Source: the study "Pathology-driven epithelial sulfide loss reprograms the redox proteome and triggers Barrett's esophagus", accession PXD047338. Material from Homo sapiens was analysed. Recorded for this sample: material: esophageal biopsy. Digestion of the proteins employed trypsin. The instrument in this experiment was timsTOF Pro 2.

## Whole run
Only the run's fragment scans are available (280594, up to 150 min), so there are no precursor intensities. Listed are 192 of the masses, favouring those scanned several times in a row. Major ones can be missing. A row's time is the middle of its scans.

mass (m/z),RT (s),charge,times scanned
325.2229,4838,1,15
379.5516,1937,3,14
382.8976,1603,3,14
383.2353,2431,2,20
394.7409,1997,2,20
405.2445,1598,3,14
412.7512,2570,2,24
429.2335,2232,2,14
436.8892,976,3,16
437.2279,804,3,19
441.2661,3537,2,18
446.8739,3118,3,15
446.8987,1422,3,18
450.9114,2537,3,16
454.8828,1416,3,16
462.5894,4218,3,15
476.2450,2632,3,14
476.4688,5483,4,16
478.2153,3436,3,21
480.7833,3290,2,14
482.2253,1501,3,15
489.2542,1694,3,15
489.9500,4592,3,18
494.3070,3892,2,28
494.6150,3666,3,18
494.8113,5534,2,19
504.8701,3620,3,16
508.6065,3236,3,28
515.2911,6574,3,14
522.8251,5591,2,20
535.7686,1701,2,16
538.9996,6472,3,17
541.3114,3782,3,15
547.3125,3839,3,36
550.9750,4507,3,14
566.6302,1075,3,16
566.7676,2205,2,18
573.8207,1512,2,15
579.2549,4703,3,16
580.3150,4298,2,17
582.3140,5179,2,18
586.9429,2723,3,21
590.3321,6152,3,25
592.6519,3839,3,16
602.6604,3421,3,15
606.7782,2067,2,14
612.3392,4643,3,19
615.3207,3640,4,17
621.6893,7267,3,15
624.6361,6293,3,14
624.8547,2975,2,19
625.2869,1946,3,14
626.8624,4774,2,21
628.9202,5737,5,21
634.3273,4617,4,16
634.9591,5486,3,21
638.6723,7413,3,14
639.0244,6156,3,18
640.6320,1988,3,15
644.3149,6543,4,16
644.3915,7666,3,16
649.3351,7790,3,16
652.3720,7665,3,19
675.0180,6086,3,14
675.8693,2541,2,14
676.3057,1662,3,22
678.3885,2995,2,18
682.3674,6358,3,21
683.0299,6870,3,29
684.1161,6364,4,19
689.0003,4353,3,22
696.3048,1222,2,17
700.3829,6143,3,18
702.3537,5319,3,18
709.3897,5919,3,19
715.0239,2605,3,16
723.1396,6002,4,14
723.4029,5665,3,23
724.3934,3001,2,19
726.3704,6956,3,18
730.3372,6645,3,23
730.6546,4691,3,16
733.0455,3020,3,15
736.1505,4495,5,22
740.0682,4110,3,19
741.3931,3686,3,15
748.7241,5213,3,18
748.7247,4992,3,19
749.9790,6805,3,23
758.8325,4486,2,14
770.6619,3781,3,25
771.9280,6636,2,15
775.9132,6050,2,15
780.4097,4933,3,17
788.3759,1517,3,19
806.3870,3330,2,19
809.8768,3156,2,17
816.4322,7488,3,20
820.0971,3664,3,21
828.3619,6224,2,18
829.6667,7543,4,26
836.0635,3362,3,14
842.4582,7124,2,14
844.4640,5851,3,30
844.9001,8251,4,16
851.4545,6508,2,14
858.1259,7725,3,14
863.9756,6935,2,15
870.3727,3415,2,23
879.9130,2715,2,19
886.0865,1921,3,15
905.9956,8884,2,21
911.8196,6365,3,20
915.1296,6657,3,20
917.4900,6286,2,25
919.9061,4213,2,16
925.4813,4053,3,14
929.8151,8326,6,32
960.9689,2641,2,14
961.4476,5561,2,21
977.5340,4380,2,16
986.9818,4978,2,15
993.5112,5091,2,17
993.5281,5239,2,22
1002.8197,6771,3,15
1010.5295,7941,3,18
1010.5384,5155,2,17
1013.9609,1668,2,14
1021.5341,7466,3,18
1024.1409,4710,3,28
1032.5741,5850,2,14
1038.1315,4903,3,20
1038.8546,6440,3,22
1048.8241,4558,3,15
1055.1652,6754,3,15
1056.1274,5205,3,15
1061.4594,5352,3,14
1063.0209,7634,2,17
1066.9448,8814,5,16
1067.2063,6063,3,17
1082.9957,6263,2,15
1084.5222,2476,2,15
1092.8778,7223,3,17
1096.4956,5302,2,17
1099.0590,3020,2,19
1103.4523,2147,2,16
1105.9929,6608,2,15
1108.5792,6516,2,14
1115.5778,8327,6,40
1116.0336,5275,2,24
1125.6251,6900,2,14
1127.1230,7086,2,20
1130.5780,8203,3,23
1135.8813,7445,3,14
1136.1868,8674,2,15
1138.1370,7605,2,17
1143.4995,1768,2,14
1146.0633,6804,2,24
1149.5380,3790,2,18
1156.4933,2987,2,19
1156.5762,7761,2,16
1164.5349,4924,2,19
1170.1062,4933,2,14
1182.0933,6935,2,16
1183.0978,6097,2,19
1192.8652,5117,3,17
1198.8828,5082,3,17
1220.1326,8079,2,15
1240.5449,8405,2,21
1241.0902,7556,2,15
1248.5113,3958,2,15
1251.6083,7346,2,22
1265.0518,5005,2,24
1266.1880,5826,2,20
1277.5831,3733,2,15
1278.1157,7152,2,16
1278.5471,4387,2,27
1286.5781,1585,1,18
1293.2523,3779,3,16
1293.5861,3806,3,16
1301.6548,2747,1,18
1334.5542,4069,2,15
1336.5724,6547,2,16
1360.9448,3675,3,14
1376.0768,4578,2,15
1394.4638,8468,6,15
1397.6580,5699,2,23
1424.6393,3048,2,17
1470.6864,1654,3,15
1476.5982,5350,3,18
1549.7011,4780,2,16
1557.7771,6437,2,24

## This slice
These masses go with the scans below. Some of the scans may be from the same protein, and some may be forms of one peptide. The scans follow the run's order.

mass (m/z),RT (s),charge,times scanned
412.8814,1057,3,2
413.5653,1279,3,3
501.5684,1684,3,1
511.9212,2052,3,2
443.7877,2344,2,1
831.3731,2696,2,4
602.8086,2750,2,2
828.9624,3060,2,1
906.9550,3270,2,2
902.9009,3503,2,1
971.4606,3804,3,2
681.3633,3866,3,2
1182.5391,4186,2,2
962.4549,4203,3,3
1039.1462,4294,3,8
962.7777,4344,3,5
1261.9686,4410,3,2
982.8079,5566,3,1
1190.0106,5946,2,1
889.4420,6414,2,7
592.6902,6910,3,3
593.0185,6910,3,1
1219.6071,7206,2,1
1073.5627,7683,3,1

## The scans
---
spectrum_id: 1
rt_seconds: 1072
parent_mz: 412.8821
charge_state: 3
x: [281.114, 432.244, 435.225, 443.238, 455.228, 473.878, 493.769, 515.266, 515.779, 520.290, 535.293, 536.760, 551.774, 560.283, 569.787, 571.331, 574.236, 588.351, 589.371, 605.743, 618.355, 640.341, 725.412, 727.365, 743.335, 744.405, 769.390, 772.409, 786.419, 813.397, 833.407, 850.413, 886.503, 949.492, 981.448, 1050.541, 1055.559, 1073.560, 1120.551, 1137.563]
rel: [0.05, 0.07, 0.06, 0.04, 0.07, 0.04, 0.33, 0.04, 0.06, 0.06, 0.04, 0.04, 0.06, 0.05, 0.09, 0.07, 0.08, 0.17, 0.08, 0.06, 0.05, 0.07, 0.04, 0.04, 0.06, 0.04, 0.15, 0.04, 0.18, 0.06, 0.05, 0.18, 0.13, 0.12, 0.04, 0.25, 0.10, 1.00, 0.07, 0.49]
Likeliest peptide: VSTVM[Oxidation]DTVGRR
Reliability: 0.99
Protein: Complex I assembly factor ACAD9, mitochondrial (ACAD9, Q9H845)
Ions assigned: 1073.560 y10-CH4SO, 1137.563 y10, 1050.541 y9, 786.419 y7-CH4SO, 850.413 y7, 588.351 y5, 949.492 y8, 571.331 y5-NH3, 1120.551 y10-NH3, 560.283 y10-H2O^2, 833.407 y7-NH3

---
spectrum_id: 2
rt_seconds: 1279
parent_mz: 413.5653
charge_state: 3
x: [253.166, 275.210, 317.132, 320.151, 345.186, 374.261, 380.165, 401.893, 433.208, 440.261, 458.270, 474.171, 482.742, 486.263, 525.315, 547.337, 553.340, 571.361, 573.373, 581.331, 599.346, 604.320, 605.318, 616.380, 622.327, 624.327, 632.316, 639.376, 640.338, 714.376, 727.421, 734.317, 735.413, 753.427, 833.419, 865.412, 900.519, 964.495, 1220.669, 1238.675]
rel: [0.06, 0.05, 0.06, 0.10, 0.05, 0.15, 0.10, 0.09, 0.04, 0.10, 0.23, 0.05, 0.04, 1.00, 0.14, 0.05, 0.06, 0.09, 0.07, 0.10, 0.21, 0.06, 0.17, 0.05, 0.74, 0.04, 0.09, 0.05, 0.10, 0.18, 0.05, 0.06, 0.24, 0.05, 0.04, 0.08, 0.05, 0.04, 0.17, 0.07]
Likeliest peptide: LFFNIDDVKK
Reliability: 0.90
Protein: a variant or close relative of Inorganic pyrophosphatase 2, mitochondrial (PPA2, Q9H2U2)
Ions assigned: 865.412 b7, 1238.675 precursor, 604.320 y5, 275.210 y2, 964.495 b8

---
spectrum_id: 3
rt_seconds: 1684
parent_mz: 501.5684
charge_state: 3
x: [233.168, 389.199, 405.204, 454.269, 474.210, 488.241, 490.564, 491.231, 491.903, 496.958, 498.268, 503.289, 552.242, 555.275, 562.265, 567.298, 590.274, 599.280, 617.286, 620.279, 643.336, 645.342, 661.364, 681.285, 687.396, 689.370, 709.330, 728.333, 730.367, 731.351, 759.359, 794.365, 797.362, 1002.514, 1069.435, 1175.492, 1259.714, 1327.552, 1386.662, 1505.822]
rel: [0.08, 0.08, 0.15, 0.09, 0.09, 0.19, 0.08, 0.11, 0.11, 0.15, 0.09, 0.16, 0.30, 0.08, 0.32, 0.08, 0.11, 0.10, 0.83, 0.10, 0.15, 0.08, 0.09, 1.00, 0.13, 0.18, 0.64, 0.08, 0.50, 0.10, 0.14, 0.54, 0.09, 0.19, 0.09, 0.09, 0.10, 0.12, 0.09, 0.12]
Likeliest peptide: M[Oxidation]KSQAFIEM[Oxidation]ETR
Reliability: 0.99
Protein: Matrin-3 (MATR3, P43243)
Ions assigned: 681.285 y5, 617.286 y5-CH4SO, 709.330 b6, 794.365 y6, 730.367 y6-CH4SO, 562.265 b5, 552.242 y4, 488.241 y4-CH4SO, 405.204 y3, 491.231 b4, 498.268 b5-CH4SO

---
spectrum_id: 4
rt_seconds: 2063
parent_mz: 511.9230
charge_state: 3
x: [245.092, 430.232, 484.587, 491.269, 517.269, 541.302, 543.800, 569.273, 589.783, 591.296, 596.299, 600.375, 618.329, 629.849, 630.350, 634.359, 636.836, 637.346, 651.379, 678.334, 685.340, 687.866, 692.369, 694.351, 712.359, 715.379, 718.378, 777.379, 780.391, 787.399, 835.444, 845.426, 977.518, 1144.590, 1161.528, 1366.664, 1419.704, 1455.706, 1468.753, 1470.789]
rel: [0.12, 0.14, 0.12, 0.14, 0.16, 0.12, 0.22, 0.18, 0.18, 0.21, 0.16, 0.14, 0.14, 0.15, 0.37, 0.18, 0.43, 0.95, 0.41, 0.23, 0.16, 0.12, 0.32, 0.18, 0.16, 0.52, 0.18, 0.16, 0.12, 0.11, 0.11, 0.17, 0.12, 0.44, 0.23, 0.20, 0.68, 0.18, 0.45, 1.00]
Likeliest peptide: M[Oxidation]EIATKEPM[Oxidation]NPIK
Reliability: 0.90
Protein: Inorganic pyrophosphatase 2, mitochondrial (PPA2, Q9H2U2)
Ions assigned: 715.379 y6, 1144.590 y10, 651.379 y6-CH4SO, 685.340 b12-H2O^2, 618.329 y5

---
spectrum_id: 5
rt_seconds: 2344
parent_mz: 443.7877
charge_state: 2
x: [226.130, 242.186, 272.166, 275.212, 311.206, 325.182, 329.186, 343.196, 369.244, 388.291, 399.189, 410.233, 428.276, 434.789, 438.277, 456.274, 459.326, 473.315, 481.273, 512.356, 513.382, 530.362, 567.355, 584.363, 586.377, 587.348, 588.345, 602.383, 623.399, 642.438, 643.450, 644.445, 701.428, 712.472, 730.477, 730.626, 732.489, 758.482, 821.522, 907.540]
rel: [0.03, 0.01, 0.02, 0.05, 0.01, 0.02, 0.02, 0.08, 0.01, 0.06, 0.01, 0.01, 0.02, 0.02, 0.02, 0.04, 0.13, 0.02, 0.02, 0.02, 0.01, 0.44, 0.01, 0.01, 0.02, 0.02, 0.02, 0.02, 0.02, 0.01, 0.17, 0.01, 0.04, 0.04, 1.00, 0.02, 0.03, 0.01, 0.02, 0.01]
Likeliest peptide: GVKDVLKK
Reliability: 0.90
Protein: 3'-5' exoribonuclease 1 (ERI1, Q8IV48)
Ions assigned: 730.477 y6, 343.196 internal VKD, 388.291 y3, 275.212 y2, 712.472 y6-H2O, 602.383 y5, 434.789 precursor-H2O^2, 481.273 b5-H2O, 242.186 internal LK

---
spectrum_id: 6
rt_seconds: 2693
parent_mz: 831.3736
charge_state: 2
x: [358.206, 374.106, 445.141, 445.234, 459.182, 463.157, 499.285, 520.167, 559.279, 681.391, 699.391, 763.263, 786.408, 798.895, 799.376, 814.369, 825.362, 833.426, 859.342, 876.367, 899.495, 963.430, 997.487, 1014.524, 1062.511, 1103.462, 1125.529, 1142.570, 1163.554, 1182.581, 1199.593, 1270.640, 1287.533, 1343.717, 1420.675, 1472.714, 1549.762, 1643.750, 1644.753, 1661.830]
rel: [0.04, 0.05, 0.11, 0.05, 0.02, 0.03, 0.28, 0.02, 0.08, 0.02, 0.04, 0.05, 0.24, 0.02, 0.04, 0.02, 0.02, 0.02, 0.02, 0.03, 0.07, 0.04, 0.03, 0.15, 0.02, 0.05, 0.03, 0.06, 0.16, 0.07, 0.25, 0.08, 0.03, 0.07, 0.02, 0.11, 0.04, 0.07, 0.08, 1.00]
Likeliest peptide: [Acetyl]-M[Oxidation]DSAGQDINLNSPNK
Reliability: 0.99
Protein: Tumor protein D54 (TPD52L2, O43399)
Ions assigned: 1199.593 y11, 786.408 y7, 1014.524 y9, 445.141 b4-H2O, 1472.714 y14, 559.279 y5, 1270.640 y12, 899.495 y8, 1182.581 y11-NH3, 1142.570 y10, 1103.462 b10, 445.234 y4, 763.263 b7, 374.106 b3-H2O, 799.376 precursor-CH4SO^2, 358.206 y3, 997.487 y9-NH3, 463.157 b4, 1287.533 b12-NH3, 520.167 b5

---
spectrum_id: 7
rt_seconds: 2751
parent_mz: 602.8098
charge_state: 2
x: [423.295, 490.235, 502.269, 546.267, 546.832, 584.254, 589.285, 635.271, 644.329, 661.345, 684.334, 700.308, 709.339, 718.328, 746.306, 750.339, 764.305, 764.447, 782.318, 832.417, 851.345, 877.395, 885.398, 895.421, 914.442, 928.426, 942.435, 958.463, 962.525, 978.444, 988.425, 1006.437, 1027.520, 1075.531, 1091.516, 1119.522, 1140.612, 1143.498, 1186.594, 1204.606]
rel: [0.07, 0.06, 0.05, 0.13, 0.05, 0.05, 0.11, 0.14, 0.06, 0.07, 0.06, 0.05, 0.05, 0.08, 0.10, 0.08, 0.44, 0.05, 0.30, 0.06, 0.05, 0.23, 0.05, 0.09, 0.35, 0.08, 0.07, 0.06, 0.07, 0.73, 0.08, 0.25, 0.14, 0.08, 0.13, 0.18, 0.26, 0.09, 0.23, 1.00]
Likeliest peptide: LITLEEEM[Oxidation]T[Dehydrated]K
Reliability: 0.15
Next best: LITLEE[Dehydrated]EM[Oxidation]TK, probability 0.10; LITLEEE[Dehydrated]M[Oxidation]TK, probability 0.10; another sequence or form, probability 0.65
The peaks do not settle the modification site.
Protein: Protein disulfide-isomerase (P4HB, P07237), if the peptide is right
Ions assigned (top candidate): 1204.606 precursor, 978.444 y8, 764.305 y6, 914.442 y8-CH4SO, 877.395 y7, 635.271 y5, 546.267 y9^2, 1091.516 y9, 746.306 y6-H2O, 423.295 b4-H2O

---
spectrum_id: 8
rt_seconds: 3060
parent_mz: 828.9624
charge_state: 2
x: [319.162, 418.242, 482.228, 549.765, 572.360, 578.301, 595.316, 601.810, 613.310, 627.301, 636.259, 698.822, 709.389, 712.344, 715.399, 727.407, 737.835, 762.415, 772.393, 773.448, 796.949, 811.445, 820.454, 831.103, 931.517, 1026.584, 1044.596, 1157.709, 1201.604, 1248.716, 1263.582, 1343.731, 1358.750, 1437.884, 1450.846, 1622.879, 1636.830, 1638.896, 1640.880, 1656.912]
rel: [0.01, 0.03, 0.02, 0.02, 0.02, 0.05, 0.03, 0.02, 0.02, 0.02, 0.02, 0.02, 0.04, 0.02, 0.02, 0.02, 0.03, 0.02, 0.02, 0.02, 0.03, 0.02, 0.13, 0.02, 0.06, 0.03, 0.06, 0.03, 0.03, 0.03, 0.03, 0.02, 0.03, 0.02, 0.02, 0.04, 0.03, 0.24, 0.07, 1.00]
Likeliest peptide: QVANSIITGNKIVN[Deamidated]GK
Reliability: 0.90
Protein: Transmembrane protease serine 11B (TMPRSS11B, Q86T26)
Ions assigned: 1656.912 precursor, 820.454 precursor-NH3^2, 1044.596 y10, 931.517 y9, 709.389 b7-NH3, 1157.709 y11, 1358.750 y13, 1026.584 y10-H2O, 595.316 b6-H2O, 773.448 y7, 482.228 b5-H2O, 715.399 y14^2, 727.407 b14^2, 319.162 y3

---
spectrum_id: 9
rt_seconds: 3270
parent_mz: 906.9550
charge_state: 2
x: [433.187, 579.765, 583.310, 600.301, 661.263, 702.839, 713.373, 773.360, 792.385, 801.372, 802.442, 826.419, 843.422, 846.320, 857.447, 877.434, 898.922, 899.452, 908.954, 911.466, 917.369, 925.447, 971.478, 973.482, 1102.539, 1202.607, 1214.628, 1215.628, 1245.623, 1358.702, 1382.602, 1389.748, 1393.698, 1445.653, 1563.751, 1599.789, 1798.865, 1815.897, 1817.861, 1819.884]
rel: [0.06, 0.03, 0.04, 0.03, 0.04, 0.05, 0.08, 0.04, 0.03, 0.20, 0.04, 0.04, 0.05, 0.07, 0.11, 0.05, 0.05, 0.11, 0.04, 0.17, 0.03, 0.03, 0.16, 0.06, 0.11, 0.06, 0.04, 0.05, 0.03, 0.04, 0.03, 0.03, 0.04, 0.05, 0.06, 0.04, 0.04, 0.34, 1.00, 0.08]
Likeliest peptide: TLQEQLENGPN[Deamidated]TQLAR
Reliability: 0.45
Next best: TLQEQLENGPNTQ[Deamidated]LAR, probability 0.20; another sequence or form, probability 0.35
The peaks do not settle the modification site.
Protein: Ribosome-binding protein 1 (RRBP1, Q9P2E9), if the peptide is right
Ions assigned (top candidate): 971.478 y9, 857.447 y8, 713.373 b6, 600.301 b5

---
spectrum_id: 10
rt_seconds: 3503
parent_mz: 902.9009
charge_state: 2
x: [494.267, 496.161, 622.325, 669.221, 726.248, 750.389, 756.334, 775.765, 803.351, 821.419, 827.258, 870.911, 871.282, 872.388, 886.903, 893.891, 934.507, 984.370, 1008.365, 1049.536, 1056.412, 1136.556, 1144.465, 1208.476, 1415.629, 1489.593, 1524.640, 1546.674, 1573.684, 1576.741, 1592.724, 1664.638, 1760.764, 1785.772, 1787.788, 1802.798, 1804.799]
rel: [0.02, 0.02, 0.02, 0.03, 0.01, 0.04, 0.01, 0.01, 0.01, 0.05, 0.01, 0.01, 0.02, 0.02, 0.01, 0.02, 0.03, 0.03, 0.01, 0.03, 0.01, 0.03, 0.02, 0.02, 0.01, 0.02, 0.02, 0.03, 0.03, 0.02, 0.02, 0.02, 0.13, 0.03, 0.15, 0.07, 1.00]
Likeliest peptide: VDATEESDLAQQYGVR + an aluminium ion in place of three protons (+23.958 Da) (site open)
Reliability: 0.40
Next best: another sequence or form, probability 0.60
Protein: Protein disulfide-isomerase (P4HB, P07237), if the peptide is right
Ions assigned: 821.419 y7, 750.389 y6, 1049.536 y9, 934.507 y8, 669.221 b6, 984.370 b9, 1136.556 y10, 1573.684 y14-NH3, 622.325 y5, 893.891 precursor-H2O^2, 494.267 y4, 871.282 b8

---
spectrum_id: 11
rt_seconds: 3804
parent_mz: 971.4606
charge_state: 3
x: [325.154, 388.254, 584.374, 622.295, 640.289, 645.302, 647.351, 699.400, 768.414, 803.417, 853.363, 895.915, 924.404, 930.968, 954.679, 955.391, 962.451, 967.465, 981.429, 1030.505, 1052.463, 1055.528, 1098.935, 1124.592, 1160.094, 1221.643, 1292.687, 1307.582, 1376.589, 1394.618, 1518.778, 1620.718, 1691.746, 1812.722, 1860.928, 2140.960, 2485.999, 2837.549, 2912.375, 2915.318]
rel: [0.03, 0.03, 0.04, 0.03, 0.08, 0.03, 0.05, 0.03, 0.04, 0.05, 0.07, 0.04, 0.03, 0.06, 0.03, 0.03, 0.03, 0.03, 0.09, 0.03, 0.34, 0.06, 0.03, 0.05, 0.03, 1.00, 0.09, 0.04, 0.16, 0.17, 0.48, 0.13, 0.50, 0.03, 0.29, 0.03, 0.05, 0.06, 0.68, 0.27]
Likeliest peptide: SHVEDGDIAGAPASSPEAPPAEQDPVQLK
Reliability: 0.90
Protein: Ribosome-binding protein 1 (RRBP1, Q9P2E9)
Ions assigned: 1221.643 y11, 2912.375 precursor, 1691.746 b18, 1518.778 y14, 1052.463 b11, 1860.928 y18, 1394.618 b15, 1620.718 b17, 1292.687 y12, 981.429 b10, 853.363 b8, 930.968 y18^2, 1124.592 y10, 1307.582 b14, 584.374 y5, 388.254 y3, 924.404 b9, 699.400 y6

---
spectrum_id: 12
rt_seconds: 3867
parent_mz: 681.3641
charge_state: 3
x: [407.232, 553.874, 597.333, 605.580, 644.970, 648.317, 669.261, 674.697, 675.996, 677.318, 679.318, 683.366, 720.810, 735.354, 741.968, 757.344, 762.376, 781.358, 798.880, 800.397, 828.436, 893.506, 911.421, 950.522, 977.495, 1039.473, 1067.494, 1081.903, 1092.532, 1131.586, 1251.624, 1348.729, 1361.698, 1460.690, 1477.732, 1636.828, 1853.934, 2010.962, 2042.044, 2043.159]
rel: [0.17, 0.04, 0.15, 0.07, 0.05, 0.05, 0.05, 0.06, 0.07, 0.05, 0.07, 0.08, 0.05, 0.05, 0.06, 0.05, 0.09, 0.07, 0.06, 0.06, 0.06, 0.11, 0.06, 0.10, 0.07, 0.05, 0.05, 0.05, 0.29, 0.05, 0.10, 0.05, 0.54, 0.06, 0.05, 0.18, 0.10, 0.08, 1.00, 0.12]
Likeliest peptide: KKGEPGPPDADGPLYLPYK
Reliability: 0.90
Protein: Ribosome-binding protein 1 (RRBP1, Q9P2E9)
Ions assigned: 2042.044 precursor, 1092.532 b11, 407.232 y3, 597.333 b6, 893.506 y7, 950.522 y8, 1251.624 y11, 683.366 y5, 977.495 b10, 800.397 y15^2

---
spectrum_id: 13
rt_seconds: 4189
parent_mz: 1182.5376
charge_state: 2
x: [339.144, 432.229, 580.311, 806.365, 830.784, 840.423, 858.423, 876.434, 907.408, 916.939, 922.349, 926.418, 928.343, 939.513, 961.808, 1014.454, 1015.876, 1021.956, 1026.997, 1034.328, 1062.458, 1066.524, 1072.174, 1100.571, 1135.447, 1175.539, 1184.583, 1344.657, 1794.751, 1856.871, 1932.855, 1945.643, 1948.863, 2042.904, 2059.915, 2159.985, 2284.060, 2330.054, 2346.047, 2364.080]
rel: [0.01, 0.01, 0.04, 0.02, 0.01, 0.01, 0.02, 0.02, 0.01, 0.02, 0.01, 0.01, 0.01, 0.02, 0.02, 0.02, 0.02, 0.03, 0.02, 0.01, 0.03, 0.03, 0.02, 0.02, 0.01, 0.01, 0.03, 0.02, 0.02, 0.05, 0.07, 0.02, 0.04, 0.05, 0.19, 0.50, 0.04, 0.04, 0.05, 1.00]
Likeliest peptide: SLVESVSSSPNKESNEEEQVW
Reliability: 0.60
Next best: another sequence or form, probability 0.40
Protein: Inorganic pyrophosphatase 2, mitochondrial (PPA2, Q9H2U2), if the peptide is right
Ions assigned: 2364.080 precursor, 2159.985 b20, 1932.855 b18, 2042.904 b19-H2O, 1021.956 b19-H2O^2, 858.423 b9-H2O, 876.434 b9, 1344.657 b13, 432.229 y3

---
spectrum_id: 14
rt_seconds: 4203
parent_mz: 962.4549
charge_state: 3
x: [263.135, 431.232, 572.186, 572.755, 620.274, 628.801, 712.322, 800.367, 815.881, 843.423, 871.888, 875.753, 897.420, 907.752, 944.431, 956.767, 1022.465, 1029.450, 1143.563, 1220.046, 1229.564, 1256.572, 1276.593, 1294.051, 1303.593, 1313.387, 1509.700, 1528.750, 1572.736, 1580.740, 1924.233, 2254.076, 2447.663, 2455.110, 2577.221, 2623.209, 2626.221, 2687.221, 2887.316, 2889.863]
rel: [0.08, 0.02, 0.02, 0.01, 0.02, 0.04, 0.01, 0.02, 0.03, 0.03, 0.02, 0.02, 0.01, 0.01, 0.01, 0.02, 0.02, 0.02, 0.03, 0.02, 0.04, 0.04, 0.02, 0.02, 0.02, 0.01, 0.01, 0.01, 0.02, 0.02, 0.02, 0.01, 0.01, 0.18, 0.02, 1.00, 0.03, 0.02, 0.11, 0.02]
Likeliest peptide: VVGDRENGSDNLPSSAGSGDKPLSDPAPF
Reliability: 0.90
Protein: Tumor protein D54 (TPD52L2, O43399)
Ions assigned: 2623.209 b27, 2455.110 b25, 263.135 y2, 628.801 b12^2, 1256.572 b12, 1143.563 y11, 843.423 y8, 1029.450 b10, 431.232 y4, 1580.740 b16-H2O, 956.767 precursor-NH3^3, 1303.593 b27-NH3^2, 2687.221 y27, 1276.593 b26^2, 620.274 b12-NH3^2, 871.888 b18^2, 1509.700 b15-H2O, 712.322 b14-NH3^2, 897.420 b9-NH3

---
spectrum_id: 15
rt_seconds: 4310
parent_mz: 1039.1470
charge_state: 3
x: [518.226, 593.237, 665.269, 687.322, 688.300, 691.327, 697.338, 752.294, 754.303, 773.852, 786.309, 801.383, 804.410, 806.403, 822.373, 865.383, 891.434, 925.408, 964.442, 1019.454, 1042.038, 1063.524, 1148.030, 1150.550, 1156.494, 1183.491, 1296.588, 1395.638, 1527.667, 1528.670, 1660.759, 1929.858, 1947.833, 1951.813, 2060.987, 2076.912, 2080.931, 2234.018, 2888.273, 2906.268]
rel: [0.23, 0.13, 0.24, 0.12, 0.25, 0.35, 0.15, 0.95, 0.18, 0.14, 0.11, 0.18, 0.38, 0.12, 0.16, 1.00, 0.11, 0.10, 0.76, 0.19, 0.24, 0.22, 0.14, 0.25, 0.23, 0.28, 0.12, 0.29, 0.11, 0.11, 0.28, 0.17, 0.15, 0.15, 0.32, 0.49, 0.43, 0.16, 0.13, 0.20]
Likeliest peptide: none found

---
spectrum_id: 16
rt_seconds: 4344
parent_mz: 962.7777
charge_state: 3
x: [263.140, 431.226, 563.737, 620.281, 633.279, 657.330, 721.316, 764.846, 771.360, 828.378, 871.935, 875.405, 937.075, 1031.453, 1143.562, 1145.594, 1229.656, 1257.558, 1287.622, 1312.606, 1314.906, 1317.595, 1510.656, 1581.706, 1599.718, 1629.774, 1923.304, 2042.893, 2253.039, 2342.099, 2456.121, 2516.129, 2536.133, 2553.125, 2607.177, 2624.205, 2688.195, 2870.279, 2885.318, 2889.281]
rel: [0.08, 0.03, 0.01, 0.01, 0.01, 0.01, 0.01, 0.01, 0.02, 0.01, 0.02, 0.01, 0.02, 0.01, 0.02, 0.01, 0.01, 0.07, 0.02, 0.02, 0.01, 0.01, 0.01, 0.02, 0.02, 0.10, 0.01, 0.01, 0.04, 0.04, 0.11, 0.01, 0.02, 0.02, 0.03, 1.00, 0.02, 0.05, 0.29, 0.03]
Against scan 14, the neutral mass is about 0.97 Da heavier. The peaks in common include scan 14's y2, y4 and y11. Shifted by that mass: scan 14's b12 to 1257.558, b25 to 2456.121, b27 to 2624.205, y27 to 2688.195.
Likeliest peptide: VVGDREN[Deamidated]GSDNLPSSAGSGDKPLSDPAPF
Reliability: 0.85
Next best: another sequence or form, probability 0.15
Protein: Tumor protein D54 (TPD52L2, O43399)
Ions assigned: 2624.205 b27, 2456.121 b25, 1629.774 y17, 263.140 y2, 1257.558 b12, 431.226 y4, 2607.177 b27-NH3, 1599.718 b16, 2553.125 b26, 1581.706 b16-H2O, 1312.606 b27^2, 771.360 b7, 1287.622 y13, 2536.133 b26-NH3, 1143.562 y11, 871.935 y18^2, 2688.195 y27, 563.737 b11-H2O^2, 828.378 b8, 633.279 y6, 620.281 b12-H2O^2, 2516.129 y25, 764.846 b15^2, 1510.656 b15-H2O

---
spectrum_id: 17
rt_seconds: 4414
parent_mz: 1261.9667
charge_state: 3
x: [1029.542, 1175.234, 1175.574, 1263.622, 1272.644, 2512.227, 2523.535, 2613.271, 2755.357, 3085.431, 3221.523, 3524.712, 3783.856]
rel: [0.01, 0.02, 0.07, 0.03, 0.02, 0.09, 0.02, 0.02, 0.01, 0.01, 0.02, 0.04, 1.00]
Likeliest peptide: IFPPETSASVAATPPPSTASAPAAVNSSASADKPLSNM[Oxidation]K
Reliability: 0.30
Next best: another sequence or form, probability 0.70
Protein: Poly [ADP-ribose] polymerase 1 (PARP1, P09874), if the peptide is right
Ions assigned: 3783.856 precursor, 2512.227 y26, 1272.644 b13, 2613.271 y27, 2755.357 y29

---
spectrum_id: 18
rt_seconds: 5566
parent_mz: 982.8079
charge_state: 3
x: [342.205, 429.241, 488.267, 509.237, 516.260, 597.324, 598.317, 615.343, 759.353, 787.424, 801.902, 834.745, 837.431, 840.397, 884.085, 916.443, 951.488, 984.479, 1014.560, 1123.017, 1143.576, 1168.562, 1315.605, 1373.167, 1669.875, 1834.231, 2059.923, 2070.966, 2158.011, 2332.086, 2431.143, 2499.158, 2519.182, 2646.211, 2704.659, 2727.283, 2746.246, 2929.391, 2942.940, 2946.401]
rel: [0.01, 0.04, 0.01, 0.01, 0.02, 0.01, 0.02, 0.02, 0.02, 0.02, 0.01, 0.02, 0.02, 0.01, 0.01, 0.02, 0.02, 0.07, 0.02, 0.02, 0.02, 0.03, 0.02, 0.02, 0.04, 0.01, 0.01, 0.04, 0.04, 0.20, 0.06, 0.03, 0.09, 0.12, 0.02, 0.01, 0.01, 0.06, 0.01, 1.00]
Likeliest peptide: SLVESVSSSPNKESNEEEQVWHFLGK
Reliability: 0.90
Protein: Inorganic pyrophosphatase 2, mitochondrial (PPA2, Q9H2U2)
Ions assigned: 2946.401 precursor, 2332.086 y20, 2431.143 y21, 2070.966 y17, 2158.011 y18, 429.241 b4, 516.260 b5, 615.343 b6, 787.424 y6, 1123.017 y19^2, 1143.576 y9, 1014.560 y8, 1315.605 b23^2, 597.324 b6-H2O, 2746.246 y24, 488.267 a5

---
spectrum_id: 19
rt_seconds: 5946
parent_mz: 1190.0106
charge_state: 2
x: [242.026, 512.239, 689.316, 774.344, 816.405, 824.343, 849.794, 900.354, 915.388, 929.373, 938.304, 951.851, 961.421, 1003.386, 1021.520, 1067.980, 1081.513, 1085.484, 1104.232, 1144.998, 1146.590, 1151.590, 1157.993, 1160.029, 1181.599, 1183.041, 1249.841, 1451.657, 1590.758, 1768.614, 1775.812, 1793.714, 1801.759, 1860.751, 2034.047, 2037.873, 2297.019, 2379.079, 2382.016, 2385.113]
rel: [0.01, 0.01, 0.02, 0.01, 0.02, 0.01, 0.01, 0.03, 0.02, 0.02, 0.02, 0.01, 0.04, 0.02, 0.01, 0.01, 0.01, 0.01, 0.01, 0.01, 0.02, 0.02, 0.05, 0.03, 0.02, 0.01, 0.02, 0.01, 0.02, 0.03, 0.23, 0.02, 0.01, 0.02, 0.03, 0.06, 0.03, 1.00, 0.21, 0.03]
Likeliest peptide: no confident match

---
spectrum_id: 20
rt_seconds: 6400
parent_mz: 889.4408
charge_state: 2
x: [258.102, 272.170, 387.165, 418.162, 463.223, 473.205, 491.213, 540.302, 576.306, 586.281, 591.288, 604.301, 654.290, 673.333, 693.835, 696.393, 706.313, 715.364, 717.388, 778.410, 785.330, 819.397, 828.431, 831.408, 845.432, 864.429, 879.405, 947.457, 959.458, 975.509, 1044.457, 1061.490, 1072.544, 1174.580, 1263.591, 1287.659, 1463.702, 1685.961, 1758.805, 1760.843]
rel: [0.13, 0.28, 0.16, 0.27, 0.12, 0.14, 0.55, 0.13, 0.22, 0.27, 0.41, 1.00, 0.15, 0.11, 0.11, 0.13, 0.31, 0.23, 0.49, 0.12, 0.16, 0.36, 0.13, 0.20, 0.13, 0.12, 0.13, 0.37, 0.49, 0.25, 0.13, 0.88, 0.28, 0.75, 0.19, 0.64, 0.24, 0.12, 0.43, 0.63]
Likeliest peptide: TM[Oxidation]LELINQLDGFDPR
Reliability: 0.99
Protein: 26S proteasome regulatory subunit 7 (PSMC2, P35998)
Ions assigned: 604.301 b5, 1061.490 y9, 1174.580 y10, 1287.659 y11, 491.213 b4, 717.388 b6, 591.288 y5, 947.457 y8, 819.397 y7, 706.313 y6, 272.170 y2, 586.281 b5-H2O, 576.306 a5, 473.205 b4-H2O, 540.302 b5-CH4SO, 1044.457 y9-NH3, 463.223 a4

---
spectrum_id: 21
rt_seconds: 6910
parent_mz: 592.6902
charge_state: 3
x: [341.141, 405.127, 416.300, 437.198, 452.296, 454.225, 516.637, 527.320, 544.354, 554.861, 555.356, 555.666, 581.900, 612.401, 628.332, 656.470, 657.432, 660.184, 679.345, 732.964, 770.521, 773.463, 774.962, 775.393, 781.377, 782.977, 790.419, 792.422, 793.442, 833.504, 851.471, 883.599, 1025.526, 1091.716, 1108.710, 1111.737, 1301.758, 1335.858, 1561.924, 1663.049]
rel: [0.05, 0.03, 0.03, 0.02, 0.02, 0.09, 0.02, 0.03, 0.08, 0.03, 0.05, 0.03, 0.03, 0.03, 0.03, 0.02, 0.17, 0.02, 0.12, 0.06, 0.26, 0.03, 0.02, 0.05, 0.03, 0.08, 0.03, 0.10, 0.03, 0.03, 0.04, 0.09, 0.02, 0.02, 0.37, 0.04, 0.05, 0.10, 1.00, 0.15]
Likeliest peptide: ITPENLPQILLQLKR
Reliability: 0.99
Protein: Matrin-3 (MATR3, P43243)
Ions assigned: 1561.924 y13, 1108.710 y9, 770.521 y6, 657.432 y5, 1335.858 y11, 454.225 internal PENL, 883.599 y7, 544.354 y4, 341.141 internal PEN, 416.300 y3, 527.320 y4-NH3, 554.861 y9^2

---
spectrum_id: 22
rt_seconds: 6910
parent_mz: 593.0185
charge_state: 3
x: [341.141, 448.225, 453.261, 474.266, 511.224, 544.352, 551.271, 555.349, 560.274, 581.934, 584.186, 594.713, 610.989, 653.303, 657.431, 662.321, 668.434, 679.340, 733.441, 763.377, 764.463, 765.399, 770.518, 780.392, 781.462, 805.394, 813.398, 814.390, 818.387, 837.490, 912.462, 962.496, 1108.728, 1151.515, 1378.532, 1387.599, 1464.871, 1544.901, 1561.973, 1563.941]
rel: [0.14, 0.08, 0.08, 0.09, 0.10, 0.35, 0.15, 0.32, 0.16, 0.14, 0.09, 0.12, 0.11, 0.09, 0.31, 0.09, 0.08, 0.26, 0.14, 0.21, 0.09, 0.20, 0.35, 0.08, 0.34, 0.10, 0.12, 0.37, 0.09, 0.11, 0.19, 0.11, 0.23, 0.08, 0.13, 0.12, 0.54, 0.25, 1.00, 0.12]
Against scan 21, the neutral mass is about 0.98 Da heavier. Recurring here: scan 21's y4, y5 and y6. Moved by the same mass, divided by the ion's charge: that scan's y9^2 to 555.349.
Likeliest peptide: ITPENLPQ[Deamidated]ILLQLKR
Reliability: 0.65
Next best: ITPEN[Deamidated]LPQILLQLKR, probability 0.05; another sequence or form, probability 0.30
The peaks do not settle the modification site.
Protein: Matrin-3 (MATR3, P43243), if the peptide is right
Ions assigned (top candidate): 770.518 y6, 544.352 y4, 555.349 y9^2, 657.431 y5, 1544.901 y13-H2O, 765.399 b7, 733.441 y12^2, 341.141 internal PEN

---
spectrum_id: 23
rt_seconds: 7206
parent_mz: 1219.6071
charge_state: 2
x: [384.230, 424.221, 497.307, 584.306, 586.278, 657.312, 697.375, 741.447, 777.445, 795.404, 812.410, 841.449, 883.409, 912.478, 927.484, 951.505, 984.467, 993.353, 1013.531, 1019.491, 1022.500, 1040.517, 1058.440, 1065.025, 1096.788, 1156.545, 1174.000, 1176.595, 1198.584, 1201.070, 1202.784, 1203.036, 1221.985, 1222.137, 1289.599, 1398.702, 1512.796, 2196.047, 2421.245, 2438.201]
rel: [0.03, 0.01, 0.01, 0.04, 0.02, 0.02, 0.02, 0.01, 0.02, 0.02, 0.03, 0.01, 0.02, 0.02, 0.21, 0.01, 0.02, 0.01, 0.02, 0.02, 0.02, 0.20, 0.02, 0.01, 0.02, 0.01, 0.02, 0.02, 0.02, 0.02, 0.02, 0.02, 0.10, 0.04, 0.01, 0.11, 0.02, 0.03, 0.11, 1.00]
Likeliest peptide: LQAAEAIDDIPFGITSNSDVFSK
Reliability: 0.90
Protein: Protein disulfide-isomerase (P4HB, P07237)
Ions assigned: 2438.201 precursor, 1040.517 b10, 1398.702 y13, 584.306 b6, 384.230 b4, 812.410 b8, 984.467 y9, 795.404 b8-NH3, 1019.491 y19-NH3^2, 1022.500 b10-H2O, 883.409 y8, 697.375 b7

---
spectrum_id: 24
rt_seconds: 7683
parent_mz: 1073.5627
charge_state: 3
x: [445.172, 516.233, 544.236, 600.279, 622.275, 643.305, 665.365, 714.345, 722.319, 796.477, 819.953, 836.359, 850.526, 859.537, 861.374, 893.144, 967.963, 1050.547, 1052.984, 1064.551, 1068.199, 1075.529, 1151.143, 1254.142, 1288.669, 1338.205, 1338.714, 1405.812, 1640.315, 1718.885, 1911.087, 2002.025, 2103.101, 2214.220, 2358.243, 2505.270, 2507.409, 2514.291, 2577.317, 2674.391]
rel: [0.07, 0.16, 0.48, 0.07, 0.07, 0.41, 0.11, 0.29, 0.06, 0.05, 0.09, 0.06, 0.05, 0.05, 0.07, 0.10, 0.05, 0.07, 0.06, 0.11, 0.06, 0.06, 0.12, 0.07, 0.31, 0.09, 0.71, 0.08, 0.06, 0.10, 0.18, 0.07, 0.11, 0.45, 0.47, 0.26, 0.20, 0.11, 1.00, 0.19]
Likeliest peptide: [Gln->pyro-Glu]-QGEFVVAM[Oxidation]GSPFALQNTITSGIVSSAQRPAR
Reliability: 0.60
Next best: another sequence or form, probability 0.40
Protein: Serine protease HTRA2, mitochondrial (HTRA2, O43464), if the peptide is right
Ions assigned: 544.236 b5, 2358.243 y23, 2214.220 y21, 643.305 b6, 1288.669 y25^2, 714.345 b7, 2505.270 y24, 665.365 y13^2, 1338.205 y26^2, 861.374 b8, 445.172 b4, 1050.547 y20-NH3^2

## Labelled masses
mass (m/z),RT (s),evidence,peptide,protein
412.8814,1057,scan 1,VSTVM[Oxidation]DTVGRR,ACAD9
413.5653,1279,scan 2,LFFNIDDVKK,a variant or close relative of PPA2
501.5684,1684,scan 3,M[Oxidation]KSQAFIEM[Oxidation]ETR,MATR3
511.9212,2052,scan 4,M[Oxidation]EIATKEPM[Oxidation]NPIK,PPA2
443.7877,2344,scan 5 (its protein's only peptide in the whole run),GVKDVLKK,ERI1 (rests on one peptide)
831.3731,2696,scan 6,[Acetyl]-M[Oxidation]DSAGQDINLNSPNK,TPD52L2
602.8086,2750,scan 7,LITLEEEM[Oxidation]T[Dehydrated]K (only a guess),"P4HB, if the peptide is right"
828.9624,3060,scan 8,QVANSIITGNKIVN[Deamidated]GK,TMPRSS11B
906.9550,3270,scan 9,TLQEQLENGPN[Deamidated]TQLAR (only a guess),"RRBP1, if the peptide is right"
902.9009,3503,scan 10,"VDATEESDLAQQYGVR plus an aluminium ion in place of three protons (+23.958 Da), site not determined (only a guess)","P4HB, if the peptide is right"
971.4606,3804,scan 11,SHVEDGDIAGAPASSPEAPPAEQDPVQLK,RRBP1
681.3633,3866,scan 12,KKGEPGPPDADGPLYLPYK,RRBP1
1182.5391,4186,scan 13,SLVESVSSSPNKESNEEEQVW (uncertain),"PPA2, if the peptide is right"
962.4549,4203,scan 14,VVGDRENGSDNLPSSAGSGDKPLSDPAPF,TPD52L2
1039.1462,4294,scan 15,unassigned,-
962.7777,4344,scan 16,VVGDREN[Deamidated]GSDNLPSSAGSGDKPLSDPAPF,TPD52L2
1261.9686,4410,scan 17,IFPPETSASVAATPPPSTASAPAAVNSSASADKPLSNM[Oxidation]K (only a guess),"PARP1, if the peptide is right"
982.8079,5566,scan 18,SLVESVSSSPNKESNEEEQVWHFLGK,PPA2
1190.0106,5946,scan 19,unassigned,-
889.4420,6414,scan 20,TM[Oxidation]LELINQLDGFDPR,PSMC2
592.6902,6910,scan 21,ITPENLPQILLQLKR,MATR3
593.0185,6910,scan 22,ITPENLPQ[Deamidated]ILLQLKR (uncertain),"MATR3, if the peptide is right"
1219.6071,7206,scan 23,LQAAEAIDDIPFGITSNSDVFSK,P4HB
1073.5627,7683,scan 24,[Gln->pyro-Glu]-QGEFVVAM[Oxidation]GSPFALQNTITSGIVSSAQRPAR (uncertain),"HTRA2, if the peptide is right"

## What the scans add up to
- Scans 2, 4 and 18: 3 peptides of Inorganic pyrophosphatase 2, mitochondrial (PPA2, Q9H2U2) or of its close relatives. Scan 13 may belong here too.
- Scans 3 and 21: 2 peptides of Matrin-3 (MATR3, P43243). These scans cover residues 133-147 and 531-542 of its 847 residues. Scan 22 may belong here too.
- Scans 6, 14 and 16: 2 peptides of Tumor protein D54 (TPD52L2, O43399). These scans cover residues 1-15 and 178-206 of its 206 residues.
- Scans 11 and 12: 2 peptides of Ribosome-binding protein 1 (RRBP1, Q9P2E9). These scans cover residues 633-651 and 1263-1291 of its 1410 residues. Scan 9 may belong here too.